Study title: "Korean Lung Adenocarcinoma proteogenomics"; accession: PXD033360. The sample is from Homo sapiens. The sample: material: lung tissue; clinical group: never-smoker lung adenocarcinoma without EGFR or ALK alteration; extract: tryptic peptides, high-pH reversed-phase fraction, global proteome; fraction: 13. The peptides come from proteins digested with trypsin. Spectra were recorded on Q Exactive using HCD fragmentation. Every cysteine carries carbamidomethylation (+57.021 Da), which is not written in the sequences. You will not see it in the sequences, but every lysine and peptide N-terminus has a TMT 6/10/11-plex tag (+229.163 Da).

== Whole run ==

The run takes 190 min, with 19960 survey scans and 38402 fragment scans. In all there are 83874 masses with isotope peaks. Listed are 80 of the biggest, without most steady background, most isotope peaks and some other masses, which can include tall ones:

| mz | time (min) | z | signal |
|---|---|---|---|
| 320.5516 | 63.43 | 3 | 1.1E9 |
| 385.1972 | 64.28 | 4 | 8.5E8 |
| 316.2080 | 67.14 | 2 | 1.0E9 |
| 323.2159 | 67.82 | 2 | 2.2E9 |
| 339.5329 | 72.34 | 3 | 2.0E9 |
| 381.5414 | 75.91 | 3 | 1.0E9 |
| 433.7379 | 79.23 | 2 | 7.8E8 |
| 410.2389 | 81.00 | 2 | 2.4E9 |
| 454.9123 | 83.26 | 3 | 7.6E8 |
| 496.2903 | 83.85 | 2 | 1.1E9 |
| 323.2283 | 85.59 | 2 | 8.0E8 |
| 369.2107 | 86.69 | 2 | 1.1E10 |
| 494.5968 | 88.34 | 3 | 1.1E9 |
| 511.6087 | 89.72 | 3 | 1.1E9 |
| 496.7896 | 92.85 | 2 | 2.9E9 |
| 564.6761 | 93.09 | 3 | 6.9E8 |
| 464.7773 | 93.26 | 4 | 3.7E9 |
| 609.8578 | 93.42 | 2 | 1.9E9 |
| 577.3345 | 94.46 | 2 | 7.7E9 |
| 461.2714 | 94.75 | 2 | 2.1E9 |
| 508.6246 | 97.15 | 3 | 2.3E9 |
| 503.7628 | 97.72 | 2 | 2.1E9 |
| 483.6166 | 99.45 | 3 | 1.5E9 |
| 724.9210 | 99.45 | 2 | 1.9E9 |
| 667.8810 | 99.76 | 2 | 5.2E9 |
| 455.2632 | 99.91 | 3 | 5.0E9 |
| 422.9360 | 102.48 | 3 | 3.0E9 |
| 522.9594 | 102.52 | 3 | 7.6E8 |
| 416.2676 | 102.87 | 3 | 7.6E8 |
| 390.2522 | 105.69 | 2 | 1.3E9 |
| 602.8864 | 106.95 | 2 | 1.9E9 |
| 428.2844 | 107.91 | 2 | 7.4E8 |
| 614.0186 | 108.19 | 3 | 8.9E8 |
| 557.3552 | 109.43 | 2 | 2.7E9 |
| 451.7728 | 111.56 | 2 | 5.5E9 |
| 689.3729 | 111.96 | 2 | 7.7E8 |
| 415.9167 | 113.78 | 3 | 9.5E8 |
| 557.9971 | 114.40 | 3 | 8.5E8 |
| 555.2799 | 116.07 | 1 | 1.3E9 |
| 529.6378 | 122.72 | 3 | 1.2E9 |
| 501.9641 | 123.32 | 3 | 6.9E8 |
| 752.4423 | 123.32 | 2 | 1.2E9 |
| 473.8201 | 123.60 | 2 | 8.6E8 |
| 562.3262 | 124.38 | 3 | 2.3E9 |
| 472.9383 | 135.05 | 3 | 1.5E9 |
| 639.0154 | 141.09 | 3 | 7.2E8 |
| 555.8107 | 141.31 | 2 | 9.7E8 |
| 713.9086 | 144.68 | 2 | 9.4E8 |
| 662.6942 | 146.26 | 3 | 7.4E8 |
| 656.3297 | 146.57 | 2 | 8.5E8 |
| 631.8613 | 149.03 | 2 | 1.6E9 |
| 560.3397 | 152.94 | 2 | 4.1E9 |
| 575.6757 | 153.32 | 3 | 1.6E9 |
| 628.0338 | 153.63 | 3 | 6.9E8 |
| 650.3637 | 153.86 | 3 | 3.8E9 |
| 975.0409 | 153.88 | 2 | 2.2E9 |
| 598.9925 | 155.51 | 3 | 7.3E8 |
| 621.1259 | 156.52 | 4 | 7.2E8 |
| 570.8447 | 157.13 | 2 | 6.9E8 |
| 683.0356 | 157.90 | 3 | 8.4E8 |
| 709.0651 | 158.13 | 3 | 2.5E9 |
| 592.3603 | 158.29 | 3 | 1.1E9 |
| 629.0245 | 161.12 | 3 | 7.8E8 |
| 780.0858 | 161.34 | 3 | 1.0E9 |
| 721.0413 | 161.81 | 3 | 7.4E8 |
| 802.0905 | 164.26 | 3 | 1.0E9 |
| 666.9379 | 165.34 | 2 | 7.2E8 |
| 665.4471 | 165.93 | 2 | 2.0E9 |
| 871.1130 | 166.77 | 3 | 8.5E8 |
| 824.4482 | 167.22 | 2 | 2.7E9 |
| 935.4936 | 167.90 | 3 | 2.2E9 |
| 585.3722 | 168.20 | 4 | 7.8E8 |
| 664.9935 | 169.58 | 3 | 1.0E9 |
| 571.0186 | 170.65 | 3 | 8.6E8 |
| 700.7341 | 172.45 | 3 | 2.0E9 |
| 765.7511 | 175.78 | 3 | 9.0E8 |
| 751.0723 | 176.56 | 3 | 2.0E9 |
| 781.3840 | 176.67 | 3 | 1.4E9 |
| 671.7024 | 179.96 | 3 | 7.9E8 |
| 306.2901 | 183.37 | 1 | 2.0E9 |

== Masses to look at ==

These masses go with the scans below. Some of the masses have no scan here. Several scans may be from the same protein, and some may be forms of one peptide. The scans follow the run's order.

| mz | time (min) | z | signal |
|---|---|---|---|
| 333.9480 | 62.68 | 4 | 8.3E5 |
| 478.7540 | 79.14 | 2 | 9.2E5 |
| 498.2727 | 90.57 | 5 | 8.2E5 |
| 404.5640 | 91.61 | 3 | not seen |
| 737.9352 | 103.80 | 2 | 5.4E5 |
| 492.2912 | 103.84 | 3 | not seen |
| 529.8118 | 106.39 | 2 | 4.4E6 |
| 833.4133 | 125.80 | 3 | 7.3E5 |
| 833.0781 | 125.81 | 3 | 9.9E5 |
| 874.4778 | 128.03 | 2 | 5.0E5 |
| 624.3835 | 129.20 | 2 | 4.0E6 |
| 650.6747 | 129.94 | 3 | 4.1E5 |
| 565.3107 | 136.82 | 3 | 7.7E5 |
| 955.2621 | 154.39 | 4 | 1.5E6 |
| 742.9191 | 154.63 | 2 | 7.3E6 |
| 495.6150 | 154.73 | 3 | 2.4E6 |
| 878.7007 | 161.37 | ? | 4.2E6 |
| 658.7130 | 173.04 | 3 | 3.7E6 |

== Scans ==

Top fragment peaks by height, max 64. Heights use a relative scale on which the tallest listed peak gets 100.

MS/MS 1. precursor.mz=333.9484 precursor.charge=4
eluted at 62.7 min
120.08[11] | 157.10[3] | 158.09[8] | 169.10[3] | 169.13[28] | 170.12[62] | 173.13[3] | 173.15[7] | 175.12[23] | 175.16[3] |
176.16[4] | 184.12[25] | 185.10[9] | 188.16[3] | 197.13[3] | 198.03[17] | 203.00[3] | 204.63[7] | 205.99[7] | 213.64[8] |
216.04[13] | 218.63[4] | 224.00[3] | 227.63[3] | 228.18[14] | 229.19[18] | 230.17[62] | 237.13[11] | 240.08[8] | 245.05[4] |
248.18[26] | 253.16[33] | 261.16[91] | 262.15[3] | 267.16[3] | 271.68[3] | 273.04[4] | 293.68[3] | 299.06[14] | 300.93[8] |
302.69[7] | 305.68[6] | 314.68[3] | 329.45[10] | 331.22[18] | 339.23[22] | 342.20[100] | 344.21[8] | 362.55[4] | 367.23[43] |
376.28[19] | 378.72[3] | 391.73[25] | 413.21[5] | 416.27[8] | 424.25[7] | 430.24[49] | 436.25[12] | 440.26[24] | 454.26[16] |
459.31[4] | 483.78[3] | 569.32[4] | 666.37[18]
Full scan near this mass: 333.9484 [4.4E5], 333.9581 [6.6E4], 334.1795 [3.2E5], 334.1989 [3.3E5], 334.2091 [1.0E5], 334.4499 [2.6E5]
Annotation: 175.12: y(1) +R | 262.15: y(2) +S | 430.24: y(4) +PA | 293.68: y(5)²⁺ +R | 342.20: y(6)²⁺ +P | 391.73: y(7)²⁺ +V | 440.26: y(8)²⁺ +P | 483.78: y(9)²⁺ +S | 367.23: b(1) +H | 184.12: b(1)²⁺ | 454.26: b(2) +S | 227.63: b(2)²⁺ | 158.09: y(1)-NH3 | 413.21: y(4)-NH3 | 569.32: y(5)-NH3 | 666.37: y(6)-NH3 | 436.25: b(2)-H2O | 218.63: b(2)-H2O²⁺ | 267.16: b(3)-H2O²⁺ | 339.23: a(1) | 329.45: precursor-H2O⁴⁺ | 169.10: int(PA) | 169.13: int(PV-CO) | 197.13: int(PV) | 230.17: whole tag
Peptide matches:
#1 HSPVPRPASR | 99%
Protein: Nuclear factor of activated T-cells, cytoplasmic 2 (NFATC2, Q13469)

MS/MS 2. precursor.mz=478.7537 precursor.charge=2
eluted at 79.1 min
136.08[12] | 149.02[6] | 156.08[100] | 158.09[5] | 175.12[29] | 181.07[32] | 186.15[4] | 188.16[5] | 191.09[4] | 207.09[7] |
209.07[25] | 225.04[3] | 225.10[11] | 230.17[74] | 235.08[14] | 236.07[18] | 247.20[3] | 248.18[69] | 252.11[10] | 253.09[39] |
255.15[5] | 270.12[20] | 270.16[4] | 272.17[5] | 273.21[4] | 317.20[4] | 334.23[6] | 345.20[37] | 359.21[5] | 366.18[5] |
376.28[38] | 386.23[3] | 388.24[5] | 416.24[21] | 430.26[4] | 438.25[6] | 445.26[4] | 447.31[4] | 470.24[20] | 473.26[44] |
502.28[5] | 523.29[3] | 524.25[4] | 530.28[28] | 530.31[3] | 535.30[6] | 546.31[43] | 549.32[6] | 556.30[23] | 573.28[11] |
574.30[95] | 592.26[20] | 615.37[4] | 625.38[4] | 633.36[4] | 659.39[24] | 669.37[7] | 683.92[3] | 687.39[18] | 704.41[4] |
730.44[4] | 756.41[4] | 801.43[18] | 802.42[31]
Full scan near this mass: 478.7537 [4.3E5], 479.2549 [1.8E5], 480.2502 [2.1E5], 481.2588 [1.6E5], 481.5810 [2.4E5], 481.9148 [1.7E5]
Annotation: 156.08: y(1) +H | 270.12: y(2) +N | 345.20: b(1) +D | 416.24: b(2) +A | 473.26: b(3) +G | 574.30: b(4) +T | 687.39: b(5) +L | 801.43: b(6) +N | 252.11: y(2)-H2O | 253.09: y(2)-NH3 | 366.18: y(3)-NH3 | 524.25: y(5)-NH3 | 556.30: b(4)-H2O | 669.37: b(5)-H2O | 317.20: a(1) | 388.24: a(2) | 445.26: a(3) | 546.31: a(4) | 659.39: a(5) | 470.24: precursor-NH3²⁺ | 230.17: whole tag
Peptide matches:
#1 DAGTLNH | 99%
Protein: Serine/threonine-protein kinase PAK 1 (PAK1, Q13153)

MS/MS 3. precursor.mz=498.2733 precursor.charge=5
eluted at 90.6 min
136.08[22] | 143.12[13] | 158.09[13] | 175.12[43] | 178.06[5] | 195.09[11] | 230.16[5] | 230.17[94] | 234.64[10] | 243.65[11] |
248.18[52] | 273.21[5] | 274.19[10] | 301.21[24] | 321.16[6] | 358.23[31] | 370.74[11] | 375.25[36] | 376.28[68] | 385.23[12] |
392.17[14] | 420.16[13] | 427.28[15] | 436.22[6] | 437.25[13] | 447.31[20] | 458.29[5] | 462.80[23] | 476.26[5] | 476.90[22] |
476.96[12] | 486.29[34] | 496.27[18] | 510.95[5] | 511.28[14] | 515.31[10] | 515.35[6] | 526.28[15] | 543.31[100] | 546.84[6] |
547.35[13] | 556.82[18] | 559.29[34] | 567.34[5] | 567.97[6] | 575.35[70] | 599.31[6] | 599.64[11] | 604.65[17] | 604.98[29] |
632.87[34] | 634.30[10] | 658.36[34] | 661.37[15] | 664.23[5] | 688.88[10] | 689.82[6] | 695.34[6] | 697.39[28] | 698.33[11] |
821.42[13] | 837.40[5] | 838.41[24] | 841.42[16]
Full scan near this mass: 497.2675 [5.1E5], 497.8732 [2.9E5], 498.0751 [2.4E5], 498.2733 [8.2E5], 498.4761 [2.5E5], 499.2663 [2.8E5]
Annotation: 376.28: y(1) +K | 370.74: y(4)²⁺ +AHR | 427.28: y(5)²⁺ +L | 462.80: y(6)²⁺ +A | 546.84: y(8)²⁺ +PA | 575.35: y(9)²⁺ +G | 632.87: y(10)²⁺ +D | 697.39: y(11)²⁺ +E | 510.95: y(12)³⁺ +H | 301.21: b(1) +A | 358.23: b(2) +G | 486.29: b(3) +Q | 543.31: b(4) +G | 515.35: y(2)-NH3 | 688.88: y(11)-NH3²⁺ | 526.28: b(4)-NH3 | 273.21: a(1) | 458.29: a(3) | 515.31: a(4) | 230.17: whole tag | 511.28: y(12)³⁺ M+1 | 547.35: y(8)²⁺ M+1
Peptide matches:
#1 AGQGLQN[Deamidated]GHEDGPAALAHRK isolated at M+1 | 75%
#2 AGQGLQNGHEDGPAALAHRK isolated at M+2 | 10%
Protein: Junctional cadherin 5-associated protein (JCAD, Q9P266)

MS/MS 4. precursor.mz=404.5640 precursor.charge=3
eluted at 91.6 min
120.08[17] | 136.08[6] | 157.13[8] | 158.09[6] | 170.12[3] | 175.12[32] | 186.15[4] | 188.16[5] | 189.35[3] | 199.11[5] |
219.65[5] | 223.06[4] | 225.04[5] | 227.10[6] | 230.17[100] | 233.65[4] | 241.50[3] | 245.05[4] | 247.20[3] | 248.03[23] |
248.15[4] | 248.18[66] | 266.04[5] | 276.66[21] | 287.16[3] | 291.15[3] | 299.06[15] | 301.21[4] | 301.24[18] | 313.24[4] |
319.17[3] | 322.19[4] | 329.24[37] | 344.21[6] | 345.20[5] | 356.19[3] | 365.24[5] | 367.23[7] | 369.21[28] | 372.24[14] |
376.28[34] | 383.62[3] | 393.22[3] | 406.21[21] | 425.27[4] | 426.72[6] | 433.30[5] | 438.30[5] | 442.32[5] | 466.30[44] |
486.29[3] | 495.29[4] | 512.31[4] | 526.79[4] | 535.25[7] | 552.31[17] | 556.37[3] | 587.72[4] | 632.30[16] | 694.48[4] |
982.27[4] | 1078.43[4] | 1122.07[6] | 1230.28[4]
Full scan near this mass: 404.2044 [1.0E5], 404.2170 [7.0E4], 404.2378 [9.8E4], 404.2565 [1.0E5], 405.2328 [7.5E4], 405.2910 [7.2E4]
Annotation: 175.12: y(1) +R | 319.17: y(3) +SG | 406.21: y(4) +S | 535.25: y(5) +E | 632.30: y(6) +P | 329.24: b(1) +V | 466.30: b(2) +H | 233.65: b(2)²⁺ | 158.09: y(1)-NH3 | 301.24: a(1) | 438.30: a(2) | 230.17: whole tag
Peptide matches:
#1 VHIPESSGR isolated at M+1 | 99%
Protein: Nuclear factor of activated T-cells, cytoplasmic 2 (NFATC2, Q13469)

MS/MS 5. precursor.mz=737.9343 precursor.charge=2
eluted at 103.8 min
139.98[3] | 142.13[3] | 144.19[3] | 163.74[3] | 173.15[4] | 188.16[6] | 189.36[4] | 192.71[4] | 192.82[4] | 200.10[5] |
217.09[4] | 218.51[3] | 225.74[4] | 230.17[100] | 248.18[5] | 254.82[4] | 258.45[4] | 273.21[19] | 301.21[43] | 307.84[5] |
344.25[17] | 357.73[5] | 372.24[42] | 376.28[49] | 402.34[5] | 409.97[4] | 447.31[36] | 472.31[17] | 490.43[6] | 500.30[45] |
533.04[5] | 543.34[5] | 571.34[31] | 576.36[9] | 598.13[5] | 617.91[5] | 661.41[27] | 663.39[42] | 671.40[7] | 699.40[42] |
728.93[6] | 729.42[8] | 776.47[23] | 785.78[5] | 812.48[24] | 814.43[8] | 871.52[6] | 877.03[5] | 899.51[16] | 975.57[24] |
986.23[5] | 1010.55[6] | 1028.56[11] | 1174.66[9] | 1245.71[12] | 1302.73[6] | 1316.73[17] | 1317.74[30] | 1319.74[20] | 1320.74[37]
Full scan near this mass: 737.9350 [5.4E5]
Annotation: 376.28: y(1) +K | 447.31: y(2) +A | 576.36: y(3) +E | 663.39: y(4) +S | 776.47: y(5) +L | 975.57: y(7) +AQ | 1174.66: y(9) +AQ | 301.21: b(1) +A | 372.24: b(2) +A | 500.30: b(3) +Q | 571.34: b(4) +A | 699.40: b(5) +Q | 812.48: b(6) +L | 899.51: b(7) +S | 1028.56: b(8) +E | 1010.55: b(8)-H2O | 273.21: a(1) | 344.25: a(2) | 472.31: a(3) | 543.34: a(4) | 671.40: a(5) | 871.52: a(7) | 728.93: precursor-H2O²⁺ | 729.42: precursor-NH3²⁺ | 200.10: int(AQ) | 230.17: whole tag
Peptide matches:
#1 AAQAQLSEAK | 99%
Protein: Intraflagellar transport protein 57 homolog (IFT57, Q9NWB7)

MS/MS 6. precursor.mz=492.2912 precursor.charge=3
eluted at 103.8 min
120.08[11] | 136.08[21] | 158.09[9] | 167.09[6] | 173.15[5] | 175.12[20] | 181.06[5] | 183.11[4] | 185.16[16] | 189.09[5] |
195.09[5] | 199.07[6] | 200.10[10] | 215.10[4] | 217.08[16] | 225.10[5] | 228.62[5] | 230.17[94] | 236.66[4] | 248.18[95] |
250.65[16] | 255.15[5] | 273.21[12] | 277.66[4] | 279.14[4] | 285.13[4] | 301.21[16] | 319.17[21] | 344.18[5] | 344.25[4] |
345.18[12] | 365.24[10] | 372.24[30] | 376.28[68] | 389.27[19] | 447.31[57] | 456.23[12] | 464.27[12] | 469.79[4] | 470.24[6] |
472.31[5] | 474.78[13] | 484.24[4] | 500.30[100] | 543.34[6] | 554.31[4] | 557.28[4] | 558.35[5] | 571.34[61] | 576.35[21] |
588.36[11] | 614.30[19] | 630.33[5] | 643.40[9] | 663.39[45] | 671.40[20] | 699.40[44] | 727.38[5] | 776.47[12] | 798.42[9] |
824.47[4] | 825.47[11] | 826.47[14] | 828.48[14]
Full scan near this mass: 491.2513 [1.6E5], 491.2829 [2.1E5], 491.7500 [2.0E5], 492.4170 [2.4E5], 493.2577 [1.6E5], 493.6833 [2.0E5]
Same neutral mass as scan 5, in a different charge state and at about the same time. Shared peaks include scan 5's b(3), b(4), b(5), y(1), y(2), y(3), y(4) and y(5).
Annotation: 376.28: y(1) +K | 447.31: y(2) +A | 576.35: y(3) +E | 663.39: y(4) +S | 776.47: y(5) +L | 301.21: b(1) +A | 372.24: b(2) +A | 500.30: b(3) +Q | 571.34: b(4) +A | 699.40: b(5) +Q | 558.35: y(3)-H2O | 554.31: b(4)-NH3 | 273.21: a(1) | 344.25: a(2) | 472.31: a(3) | 543.34: a(4) | 671.40: a(5) | 189.09: int(SE-CO) | 199.07: int(SE-H2O) | 200.10: int(AQ) | 217.08: int(SE) | 230.17: whole tag
Peptide matches:
#1 AAQAQLSEAK | 99%
Protein: Intraflagellar transport protein 57 homolog (IFT57, Q9NWB7)

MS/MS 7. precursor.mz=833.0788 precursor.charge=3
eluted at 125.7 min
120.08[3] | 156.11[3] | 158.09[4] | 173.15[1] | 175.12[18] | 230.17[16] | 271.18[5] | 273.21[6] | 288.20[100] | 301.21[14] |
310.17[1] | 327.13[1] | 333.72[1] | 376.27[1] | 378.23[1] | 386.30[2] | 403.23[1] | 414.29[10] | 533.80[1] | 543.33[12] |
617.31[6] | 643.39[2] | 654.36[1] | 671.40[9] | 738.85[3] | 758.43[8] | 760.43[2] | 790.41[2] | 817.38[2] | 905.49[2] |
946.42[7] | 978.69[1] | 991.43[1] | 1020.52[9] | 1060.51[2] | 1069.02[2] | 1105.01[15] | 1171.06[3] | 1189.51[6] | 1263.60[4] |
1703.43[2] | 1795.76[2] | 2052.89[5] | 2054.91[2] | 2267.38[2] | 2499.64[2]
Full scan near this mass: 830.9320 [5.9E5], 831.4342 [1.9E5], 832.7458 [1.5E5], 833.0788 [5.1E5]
Annotation: 175.12: y(1) +R | 288.20: y(2) +L | 403.23: y(3) +D | 617.31: y(11)²⁺ | 738.85: y(13)²⁺ +QD | 301.21: b(1) +A | 414.29: b(2) +I | 543.33: b(3) +E | 671.40: b(4) +Q | 758.43: b(5) +S | 905.49: b(6) +F | 1020.52: b(7) +D | 1263.60: b(9) +QD | 1105.01: b(18)²⁺ | 158.09: y(1)-NH3 | 271.18: y(2)-NH3 | 654.36: b(4)-NH3 | 273.21: a(1) | 386.30: a(2) | 643.39: a(4) | 120.08: Imm-F | 230.17: whole tag
Peptide matches:
#1 AIEQSFDQDESGNRTSVDLR isolated at M+1 | 99%
Protein: Syntaxin-2 (STX2, P32856)

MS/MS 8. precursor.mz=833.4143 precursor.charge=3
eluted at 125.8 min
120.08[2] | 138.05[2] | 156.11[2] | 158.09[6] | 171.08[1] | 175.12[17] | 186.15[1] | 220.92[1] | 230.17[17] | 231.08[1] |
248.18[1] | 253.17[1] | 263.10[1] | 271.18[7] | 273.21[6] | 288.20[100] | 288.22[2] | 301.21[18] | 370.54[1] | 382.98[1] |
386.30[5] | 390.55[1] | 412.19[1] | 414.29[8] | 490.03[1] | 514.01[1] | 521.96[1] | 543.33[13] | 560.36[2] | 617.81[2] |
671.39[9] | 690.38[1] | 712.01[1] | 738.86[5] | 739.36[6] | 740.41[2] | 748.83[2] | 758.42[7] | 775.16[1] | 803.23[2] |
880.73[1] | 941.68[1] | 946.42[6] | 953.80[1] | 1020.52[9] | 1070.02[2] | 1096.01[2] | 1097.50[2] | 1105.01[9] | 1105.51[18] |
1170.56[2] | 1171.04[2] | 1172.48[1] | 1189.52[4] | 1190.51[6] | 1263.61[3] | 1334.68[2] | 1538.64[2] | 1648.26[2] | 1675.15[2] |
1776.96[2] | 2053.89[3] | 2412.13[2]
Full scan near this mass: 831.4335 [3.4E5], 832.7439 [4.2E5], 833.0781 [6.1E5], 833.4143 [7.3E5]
Annotation: 175.12: y(1) +R | 288.20: y(2) +L | 690.38: y(6) | 738.86: y(13)²⁺ | 301.21: b(1) +A | 414.29: b(2) +I | 543.33: b(3) +E | 671.39: b(4) +Q | 758.42: b(5) +S | 1020.52: b(7) +FD | 1263.61: b(9) +QD | 1105.01: b(18)²⁺ | 158.09: y(1)-NH3 | 271.18: y(2)-NH3 | 740.41: b(5)-H2O | 1096.01: b(18)-H2O²⁺ | 273.21: a(1) | 386.30: a(2) | 263.10: int(FD) | 120.08: Imm-F | 230.17: whole tag | 739.36: y(13)²⁺ M+1 | 1105.51: b(18)²⁺ M+1
Peptide matches:
#1 AIEQSFDQDESGNRTSVDLR isolated at M+2 | 98%
Protein: Syntaxin-2 (STX2, P32856)

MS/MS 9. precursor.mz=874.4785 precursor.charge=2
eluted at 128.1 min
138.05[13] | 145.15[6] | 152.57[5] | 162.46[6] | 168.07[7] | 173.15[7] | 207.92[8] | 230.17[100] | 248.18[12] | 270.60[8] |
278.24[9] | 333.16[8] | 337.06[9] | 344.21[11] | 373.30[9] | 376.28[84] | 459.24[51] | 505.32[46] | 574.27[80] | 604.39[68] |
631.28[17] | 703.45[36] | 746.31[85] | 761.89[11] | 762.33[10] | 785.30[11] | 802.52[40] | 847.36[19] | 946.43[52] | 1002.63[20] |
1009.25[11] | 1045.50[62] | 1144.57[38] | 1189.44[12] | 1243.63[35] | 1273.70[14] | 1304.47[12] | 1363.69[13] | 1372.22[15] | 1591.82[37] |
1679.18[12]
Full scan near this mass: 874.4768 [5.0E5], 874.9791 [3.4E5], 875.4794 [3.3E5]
Annotation: 376.28: y(1) +K | 505.32: y(2) +E | 604.39: y(3) +V | 703.45: y(4) +V | 802.52: y(5) +V | 1002.63: y(7) +TV | 344.21: b(1) +N | 459.24: b(2) +D | 574.27: b(3) +D | 631.28: b(4) +G | 746.31: b(5) +D | 847.36: b(6) +T | 946.43: b(7) +V | 1045.50: b(8) +V | 1144.57: b(9) +V | 1243.63: b(10) +V | 230.17: whole tag
Peptide matches:
#1 NDDGDTVVVVEK | 99%
Protein: Syntaxin-2 (STX2, P32856)

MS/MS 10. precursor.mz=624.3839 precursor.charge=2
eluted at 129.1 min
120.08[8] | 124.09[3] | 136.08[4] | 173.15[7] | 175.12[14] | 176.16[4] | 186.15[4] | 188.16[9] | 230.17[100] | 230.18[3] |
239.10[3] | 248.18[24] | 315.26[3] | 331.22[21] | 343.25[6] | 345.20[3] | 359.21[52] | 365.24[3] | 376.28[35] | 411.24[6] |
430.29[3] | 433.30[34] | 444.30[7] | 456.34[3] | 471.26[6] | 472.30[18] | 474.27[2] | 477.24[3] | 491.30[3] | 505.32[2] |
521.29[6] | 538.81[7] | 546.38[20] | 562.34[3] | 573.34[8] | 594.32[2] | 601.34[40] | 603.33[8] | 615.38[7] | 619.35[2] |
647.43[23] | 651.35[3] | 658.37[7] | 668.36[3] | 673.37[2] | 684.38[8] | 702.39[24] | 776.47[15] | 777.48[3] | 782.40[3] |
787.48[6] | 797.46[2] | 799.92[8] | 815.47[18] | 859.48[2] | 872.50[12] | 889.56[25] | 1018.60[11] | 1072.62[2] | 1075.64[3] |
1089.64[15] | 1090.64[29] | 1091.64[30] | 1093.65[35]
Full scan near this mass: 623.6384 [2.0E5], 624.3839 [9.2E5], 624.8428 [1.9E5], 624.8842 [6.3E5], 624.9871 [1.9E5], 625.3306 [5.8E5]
Annotation: 376.28: y(1) +K | 433.30: y(2) +G | 546.38: y(3) +L | 647.43: y(4) +T | 776.47: y(5) +E | 889.56: y(6) +L | 359.21: b(1) +E | 472.30: b(2) +L | 601.34: b(3) +E | 702.39: b(4) +T | 815.47: b(5) +L | 872.50: b(6) +G | 684.38: b(4)-H2O | 797.46: b(5)-H2O | 331.22: a(1) | 444.30: a(2) | 573.34: a(3) | 787.48: a(5) | 615.38: precursor-H2O²⁺ | 230.17: whole tag
Peptide matches:
#1 ELETLGK | 99%
Protein: rRNA-processing protein UTP23 homolog (UTP23, Q9BRU9)

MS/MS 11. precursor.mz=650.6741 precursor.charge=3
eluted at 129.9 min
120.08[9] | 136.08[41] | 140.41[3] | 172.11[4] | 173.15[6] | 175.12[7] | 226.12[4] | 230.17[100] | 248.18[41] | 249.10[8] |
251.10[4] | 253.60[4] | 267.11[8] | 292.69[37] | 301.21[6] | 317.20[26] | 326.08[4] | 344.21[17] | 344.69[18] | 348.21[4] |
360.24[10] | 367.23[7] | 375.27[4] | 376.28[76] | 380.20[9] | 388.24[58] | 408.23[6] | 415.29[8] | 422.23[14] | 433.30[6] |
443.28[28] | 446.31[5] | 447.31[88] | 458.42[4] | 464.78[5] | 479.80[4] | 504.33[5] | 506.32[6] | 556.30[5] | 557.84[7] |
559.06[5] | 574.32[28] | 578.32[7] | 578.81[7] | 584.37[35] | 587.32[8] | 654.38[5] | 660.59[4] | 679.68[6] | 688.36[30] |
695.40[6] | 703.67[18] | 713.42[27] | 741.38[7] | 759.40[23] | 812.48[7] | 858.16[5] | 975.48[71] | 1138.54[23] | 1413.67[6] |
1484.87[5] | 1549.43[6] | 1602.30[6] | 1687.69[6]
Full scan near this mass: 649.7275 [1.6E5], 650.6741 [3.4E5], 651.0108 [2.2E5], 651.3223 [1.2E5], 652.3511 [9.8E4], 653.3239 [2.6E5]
Annotation: 376.28: y(1) +K | 447.31: y(2) +A | 584.37: y(3) +H | 292.69: y(3)²⁺ | 713.42: y(4) +E | 812.48: y(5) +V | 344.21: b(1) +N | 443.28: b(2) +V | 574.32: b(3) +M | 688.36: b(4) +N | 759.40: b(5) +A | 975.48: b(7) +TD | 1138.54: b(8) +Y | 695.40: y(4)-H2O | 348.21: y(4)-H2O²⁺ | 415.29: a(2) | 249.10: int(EH-H2O) | 267.11: int(EH) | 136.08: Imm-Y | 230.17: whole tag
Peptide matches:
#1 NVMNATDYVEHAK | 99%
Protein: Syntaxin-2 (STX2, P32856)

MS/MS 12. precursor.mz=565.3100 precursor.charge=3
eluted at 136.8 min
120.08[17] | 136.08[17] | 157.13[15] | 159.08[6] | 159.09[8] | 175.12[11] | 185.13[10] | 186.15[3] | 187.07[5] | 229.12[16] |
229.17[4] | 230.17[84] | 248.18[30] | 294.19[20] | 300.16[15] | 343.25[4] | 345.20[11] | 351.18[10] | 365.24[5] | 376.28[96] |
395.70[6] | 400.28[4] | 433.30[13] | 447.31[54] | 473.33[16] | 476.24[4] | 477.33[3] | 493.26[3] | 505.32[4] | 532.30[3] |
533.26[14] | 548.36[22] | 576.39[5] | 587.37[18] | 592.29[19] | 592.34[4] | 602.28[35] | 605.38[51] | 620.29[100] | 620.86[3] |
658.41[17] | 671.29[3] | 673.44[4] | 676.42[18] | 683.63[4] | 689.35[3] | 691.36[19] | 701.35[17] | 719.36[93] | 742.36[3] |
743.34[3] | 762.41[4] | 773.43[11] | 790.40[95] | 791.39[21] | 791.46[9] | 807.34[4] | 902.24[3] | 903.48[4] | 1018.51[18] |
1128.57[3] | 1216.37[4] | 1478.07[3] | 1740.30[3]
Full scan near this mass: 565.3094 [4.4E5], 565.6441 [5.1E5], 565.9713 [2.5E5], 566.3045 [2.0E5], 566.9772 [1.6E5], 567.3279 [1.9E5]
Annotation: 376.28: y(1) +K | 447.31: y(2) +A | 548.36: y(3) +T | 605.38: y(4) +G | 676.42: y(5) +A | 345.20: b(1) +D | 476.24: b(2) +M | 533.26: b(3) +G | 620.29: b(4) +S | 719.36: b(5) +V | 790.40: b(6) +A | 903.48: b(7) +L | 1018.51: b(8) +D | 587.37: y(4)-H2O | 294.19: y(4)-H2O²⁺ | 658.41: y(5)-H2O | 773.43: y(6)-H2O | 602.28: b(4)-H2O | 701.35: b(5)-H2O | 592.29: a(4) | 691.36: a(5) | 762.41: a(6) | 157.13: int(AL-CO) | 159.08: int(GT) | 185.13: int(AL) | 187.07: int(DA) | 229.12: int(LD) | 300.16: int(ALD) | 230.17: whole tag
Peptide matches:
#1 DMGSVALDAGTAK | 99%
Protein: GPN-loop GTPase 1 (GPN1, Q9HCN4)

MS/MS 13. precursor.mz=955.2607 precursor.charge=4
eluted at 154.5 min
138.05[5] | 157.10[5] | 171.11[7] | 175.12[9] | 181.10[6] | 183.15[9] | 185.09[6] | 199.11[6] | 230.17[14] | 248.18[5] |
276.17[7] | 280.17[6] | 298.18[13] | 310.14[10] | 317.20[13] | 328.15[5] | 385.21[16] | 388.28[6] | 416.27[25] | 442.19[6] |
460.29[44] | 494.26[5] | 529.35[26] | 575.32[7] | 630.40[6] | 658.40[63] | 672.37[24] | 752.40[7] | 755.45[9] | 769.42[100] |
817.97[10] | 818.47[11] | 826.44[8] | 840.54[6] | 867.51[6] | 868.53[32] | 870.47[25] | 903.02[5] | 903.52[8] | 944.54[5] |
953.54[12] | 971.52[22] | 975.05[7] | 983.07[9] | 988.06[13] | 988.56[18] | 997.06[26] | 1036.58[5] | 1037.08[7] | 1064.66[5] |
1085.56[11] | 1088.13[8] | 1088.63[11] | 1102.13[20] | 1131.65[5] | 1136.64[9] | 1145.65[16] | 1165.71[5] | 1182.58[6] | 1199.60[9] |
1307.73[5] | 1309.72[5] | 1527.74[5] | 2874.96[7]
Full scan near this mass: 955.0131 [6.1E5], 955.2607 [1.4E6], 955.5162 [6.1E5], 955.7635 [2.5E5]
Annotation: 175.12: y(1) +R | 276.17: y(2) +T | 460.29: y(4) +AL | 575.32: y(5) +D | 672.37: y(6) +P | 769.42: y(7) +P | 385.21: y(7)²⁺ | 870.47: y(8) +T | 971.52: y(9) +T | 1085.56: y(10) +N | 1199.60: y(11) +N | 317.20: b(1) +S | 416.27: b(2) +V | 529.35: b(3) +I | 658.40: b(4) +E | 755.45: b(5) +P | 868.53: b(6) +L | 1064.66: b(8) +PV | 1165.71: b(9) +T | 817.97: b(13)²⁺ | 867.51: b(14)²⁺ +V | 903.02: b(15)²⁺ +A | 953.54: b(16)²⁺ +T | 997.06: b(17)²⁺ +S | 1102.13: b(19)²⁺ +PI | 1145.65: b(20)²⁺ +S | 752.40: y(7)-NH3 | 1182.58: y(11)-NH3 | 944.54: b(16)-H2O²⁺ | 988.06: b(17)-H2O²⁺ | 988.56: b(17)-NH3²⁺ | 1036.58: b(18)-H2O²⁺ | 1037.08: b(18)-NH3²⁺ | 1136.64: b(20)-H2O²⁺ | 388.28: a(2) | 630.40: a(4) | 840.54: a(6) | 157.10: int(SP-CO) | 171.11: int(VA) | 181.10: int(TP-H2O) | 185.09: int(SP) | 199.11: int(TP) | 280.17: int(PVT-H2O) | 298.18: int(PVT) | 310.14: int(PPD) | 328.15: int(PTE) | 442.19: int(PTEN) | 494.26: int(PPDAL) | 230.17: whole tag | 818.47: b(13)²⁺ M+1 | 903.52: b(15)²⁺ M+1
Peptide matches:
#1 SVIEPLPVTPTRDVATSPISPTENNTTPPDALTR isolated at M+2 | 98%
Protein: Serine/threonine-protein kinase PAK 1 (PAK1, Q13153)

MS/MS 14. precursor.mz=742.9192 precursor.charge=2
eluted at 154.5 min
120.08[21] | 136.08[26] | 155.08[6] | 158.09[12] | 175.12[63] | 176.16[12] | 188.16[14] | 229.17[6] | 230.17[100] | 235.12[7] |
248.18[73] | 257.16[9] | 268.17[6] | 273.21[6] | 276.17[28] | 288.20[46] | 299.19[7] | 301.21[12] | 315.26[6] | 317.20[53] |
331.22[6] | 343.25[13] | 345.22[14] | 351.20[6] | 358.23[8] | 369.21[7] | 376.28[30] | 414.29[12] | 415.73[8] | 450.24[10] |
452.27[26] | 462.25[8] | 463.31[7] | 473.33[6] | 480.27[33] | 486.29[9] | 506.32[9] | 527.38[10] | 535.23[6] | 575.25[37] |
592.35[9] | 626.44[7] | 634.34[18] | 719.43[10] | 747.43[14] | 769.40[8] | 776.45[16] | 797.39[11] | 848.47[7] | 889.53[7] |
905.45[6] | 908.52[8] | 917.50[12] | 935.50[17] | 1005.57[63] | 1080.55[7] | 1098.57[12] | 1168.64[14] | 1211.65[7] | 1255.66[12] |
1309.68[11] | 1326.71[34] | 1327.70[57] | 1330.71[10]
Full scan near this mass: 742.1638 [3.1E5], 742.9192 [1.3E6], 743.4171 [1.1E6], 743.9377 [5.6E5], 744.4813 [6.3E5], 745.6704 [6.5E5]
Annotation: 175.12: y(1) +R | 908.52: y(8) | 1005.57: y(9) +P | 1168.64: y(10) +Y | 317.20: b(1) +S | 480.27: b(2) +Y | 634.34: b(4) +PG | 747.43: b(5) +L | 848.47: b(6) +T | 935.50: b(7) +S | 1098.57: b(8) +Y | 1211.65: b(9) +L | 158.09: y(1)-NH3 | 257.16: y(2)-NH3 | 462.25: b(2)-H2O | 917.50: b(7)-H2O | 1080.55: b(8)-H2O | 452.27: a(2) | 719.43: a(5) | 268.17: int(PGL) | 369.21: int(PGLT) | 136.08: Imm-Y | 230.17: whole tag
Peptide matches:
#1 SYPGLTSYLVR | 99%
Protein: Neutrophil gelatinase-associated lipocalin (LCN2, P80188)

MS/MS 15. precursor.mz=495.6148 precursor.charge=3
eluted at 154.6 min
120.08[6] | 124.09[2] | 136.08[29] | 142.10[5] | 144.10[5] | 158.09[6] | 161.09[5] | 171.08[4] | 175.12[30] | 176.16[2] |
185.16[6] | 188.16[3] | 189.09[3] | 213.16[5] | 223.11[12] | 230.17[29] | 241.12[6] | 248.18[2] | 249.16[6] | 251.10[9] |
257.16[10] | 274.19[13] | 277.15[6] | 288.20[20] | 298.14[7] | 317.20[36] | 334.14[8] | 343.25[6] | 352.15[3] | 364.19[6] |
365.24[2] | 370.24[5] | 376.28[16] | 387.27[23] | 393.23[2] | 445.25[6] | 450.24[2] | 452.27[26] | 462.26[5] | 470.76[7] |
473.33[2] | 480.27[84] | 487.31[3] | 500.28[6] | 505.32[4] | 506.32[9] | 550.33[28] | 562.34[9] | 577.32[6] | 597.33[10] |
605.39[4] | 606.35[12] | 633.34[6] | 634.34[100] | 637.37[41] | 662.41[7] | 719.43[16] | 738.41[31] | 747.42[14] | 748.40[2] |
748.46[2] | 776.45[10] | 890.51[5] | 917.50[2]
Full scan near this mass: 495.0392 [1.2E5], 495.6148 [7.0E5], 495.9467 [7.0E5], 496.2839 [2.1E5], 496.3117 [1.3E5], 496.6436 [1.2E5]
Same neutral mass as scan 14, at another charge and at about the same time. Recurring here: scan 14's b(1), b(2), b(4), b(5) and y(1).
Annotation: 175.12: y(1) +R | 274.19: y(2) +V | 387.27: y(3) +L | 550.33: y(4) +Y | 637.37: y(5) +S | 738.41: y(6) +T | 317.20: b(1) +S | 480.27: b(2) +Y | 577.32: b(3) +P | 634.34: b(4) +G | 747.42: b(5) +L | 158.09: y(1)-NH3 | 257.16: y(2)-NH3 | 370.24: y(3)-NH3 | 890.51: y(8)-H2O | 462.26: b(2)-H2O | 917.50: b(7)-H2O | 452.27: a(2) | 606.35: a(4) | 719.43: a(5) | 161.09: int(TS-CO) | 171.08: int(TS-H2O) | 185.16: int(LV-CO) | 189.09: int(TS) | 213.16: int(LV) | 223.11: int(SY-CO) | 249.16: int(YL-CO) | 251.10: int(SY) | 277.15: int(YL) | 334.14: int(TSY-H2O) | 352.15: int(TSY) | 364.19: int(SYL) | 136.08: Imm-Y | 230.17: whole tag
Peptide matches:
#1 SYPGLTSYLVR | 99%
Protein: Neutrophil gelatinase-associated lipocalin (LCN2, P80188)

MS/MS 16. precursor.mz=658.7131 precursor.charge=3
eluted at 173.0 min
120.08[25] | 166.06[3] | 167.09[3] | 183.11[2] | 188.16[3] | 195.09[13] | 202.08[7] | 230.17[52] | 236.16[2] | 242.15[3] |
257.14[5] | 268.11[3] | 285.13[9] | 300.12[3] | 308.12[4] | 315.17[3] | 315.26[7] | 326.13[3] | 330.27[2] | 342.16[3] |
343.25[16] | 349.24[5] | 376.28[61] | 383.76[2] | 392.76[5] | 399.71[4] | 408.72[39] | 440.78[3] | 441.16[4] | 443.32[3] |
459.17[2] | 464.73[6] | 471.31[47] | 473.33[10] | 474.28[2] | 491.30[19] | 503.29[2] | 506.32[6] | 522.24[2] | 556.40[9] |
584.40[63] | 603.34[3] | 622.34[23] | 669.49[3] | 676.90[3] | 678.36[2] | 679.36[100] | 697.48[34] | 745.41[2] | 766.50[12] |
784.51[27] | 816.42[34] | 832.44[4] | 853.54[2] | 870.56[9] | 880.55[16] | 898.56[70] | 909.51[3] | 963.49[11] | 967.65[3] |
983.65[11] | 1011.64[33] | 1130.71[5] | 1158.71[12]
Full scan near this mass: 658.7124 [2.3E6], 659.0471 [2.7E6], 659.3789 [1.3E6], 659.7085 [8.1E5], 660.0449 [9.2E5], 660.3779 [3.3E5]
Annotation: 376.28: y(1) +K | 491.30: y(2) +D | 622.34: y(3) +M | 679.36: y(4) +G | 816.42: y(5) +H | 408.72: y(5)²⁺ | 963.49: y(6) +F | 343.25: b(1) +L | 471.31: b(2) +Q | 584.40: b(3) +L | 697.48: b(4) +L | 784.51: b(5) +S | 898.56: b(6) +N | 1011.64: b(7) +L | 1158.71: b(8) +F | 676.90: b(10)²⁺ +HG | 474.28: y(2)-NH3 | 399.71: y(5)-H2O²⁺ | 766.50: b(5)-H2O | 880.55: b(6)-H2O | 315.26: a(1) | 443.32: a(2) | 556.40: a(3) | 669.49: a(4) | 870.56: a(6) | 983.65: a(7) | 1130.71: a(8) | 167.09: int(HG-CO) | 195.09: int(HG) | 202.08: int(SN) | 242.15: int(QL) | 257.14: int(FH-CO) | 285.13: int(FH) | 315.17: int(LSN) | 326.13: int(HGM) | 342.16: int(FHG) | 441.16: int(HGMD) | 120.08: Imm-F | 230.17: whole tag
Peptide matches:
#1 LQLLSNLFHGMDK | 99%
Protein: Eukaryotic translation initiation factor 3 subunit M (EIF3M, Q7L2H7)

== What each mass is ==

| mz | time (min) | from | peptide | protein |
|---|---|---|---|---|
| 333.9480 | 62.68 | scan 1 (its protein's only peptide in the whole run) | HSPVPRPASR | NFATC2 (rests on one peptide) |
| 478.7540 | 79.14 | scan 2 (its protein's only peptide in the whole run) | DAGTLNH | PAK1 (rests on one peptide) |
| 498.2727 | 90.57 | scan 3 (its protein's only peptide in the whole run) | AGQGLQN[Deamidated]GHEDGPAALAHRK isolated at M+1 (uncertain) | JCAD (rests on one peptide) |
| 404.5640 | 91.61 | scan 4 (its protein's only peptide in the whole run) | VHIPESSGR isolated at M+1 | NFATC2 (rests on one peptide) |
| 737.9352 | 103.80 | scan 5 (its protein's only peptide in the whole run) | AAQAQLSEAK | IFT57 (rests on one peptide) |
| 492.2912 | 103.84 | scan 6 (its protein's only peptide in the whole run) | AAQAQLSEAK | IFT57 (rests on one peptide) |
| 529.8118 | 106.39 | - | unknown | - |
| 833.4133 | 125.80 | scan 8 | AIEQSFDQDESGNRTSVDLR isolated at M+2 | STX2 |
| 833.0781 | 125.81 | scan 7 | AIEQSFDQDESGNRTSVDLR isolated at M+1 | STX2 |
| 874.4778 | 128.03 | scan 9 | NDDGDTVVVVEK | STX2 |
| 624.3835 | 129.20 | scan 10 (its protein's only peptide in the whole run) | ELETLGK | UTP23 (rests on one peptide) |
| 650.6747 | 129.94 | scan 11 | NVMNATDYVEHAK | STX2 |
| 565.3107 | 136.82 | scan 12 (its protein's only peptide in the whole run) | DMGSVALDAGTAK | GPN1 (rests on one peptide) |
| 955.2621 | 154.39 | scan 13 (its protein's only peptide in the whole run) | SVIEPLPVTPTRDVATSPISPTENNTTPPDALTR isolated at M+2 | PAK1 (rests on one peptide) |
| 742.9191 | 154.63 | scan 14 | SYPGLTSYLVR | LCN2 |
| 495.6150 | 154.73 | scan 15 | SYPGLTSYLVR | LCN2 |
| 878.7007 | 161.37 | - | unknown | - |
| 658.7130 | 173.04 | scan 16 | LQLLSNLFHGMDK | EIF3M |

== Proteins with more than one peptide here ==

- Scans 1 and 4: 2 peptides of Nuclear factor of activated T-cells, cytoplasmic 2 (NFATC2, Q13469). These scans cover residues 235-244 and 548-556 of its 925 residues.
- Scans 2 and 13: 2 peptides of Serine/threonine-protein kinase PAK 1 (PAK1, Q13153). These scans cover residues 30-36 and 204-237 of its 545 residues.
- Scans 7, 8, 9 and 11: 3 peptides of Syntaxin-2 (STX2, P32856). These scans cover residues 14-25, 94-113 and 235-247 of its 288 residues.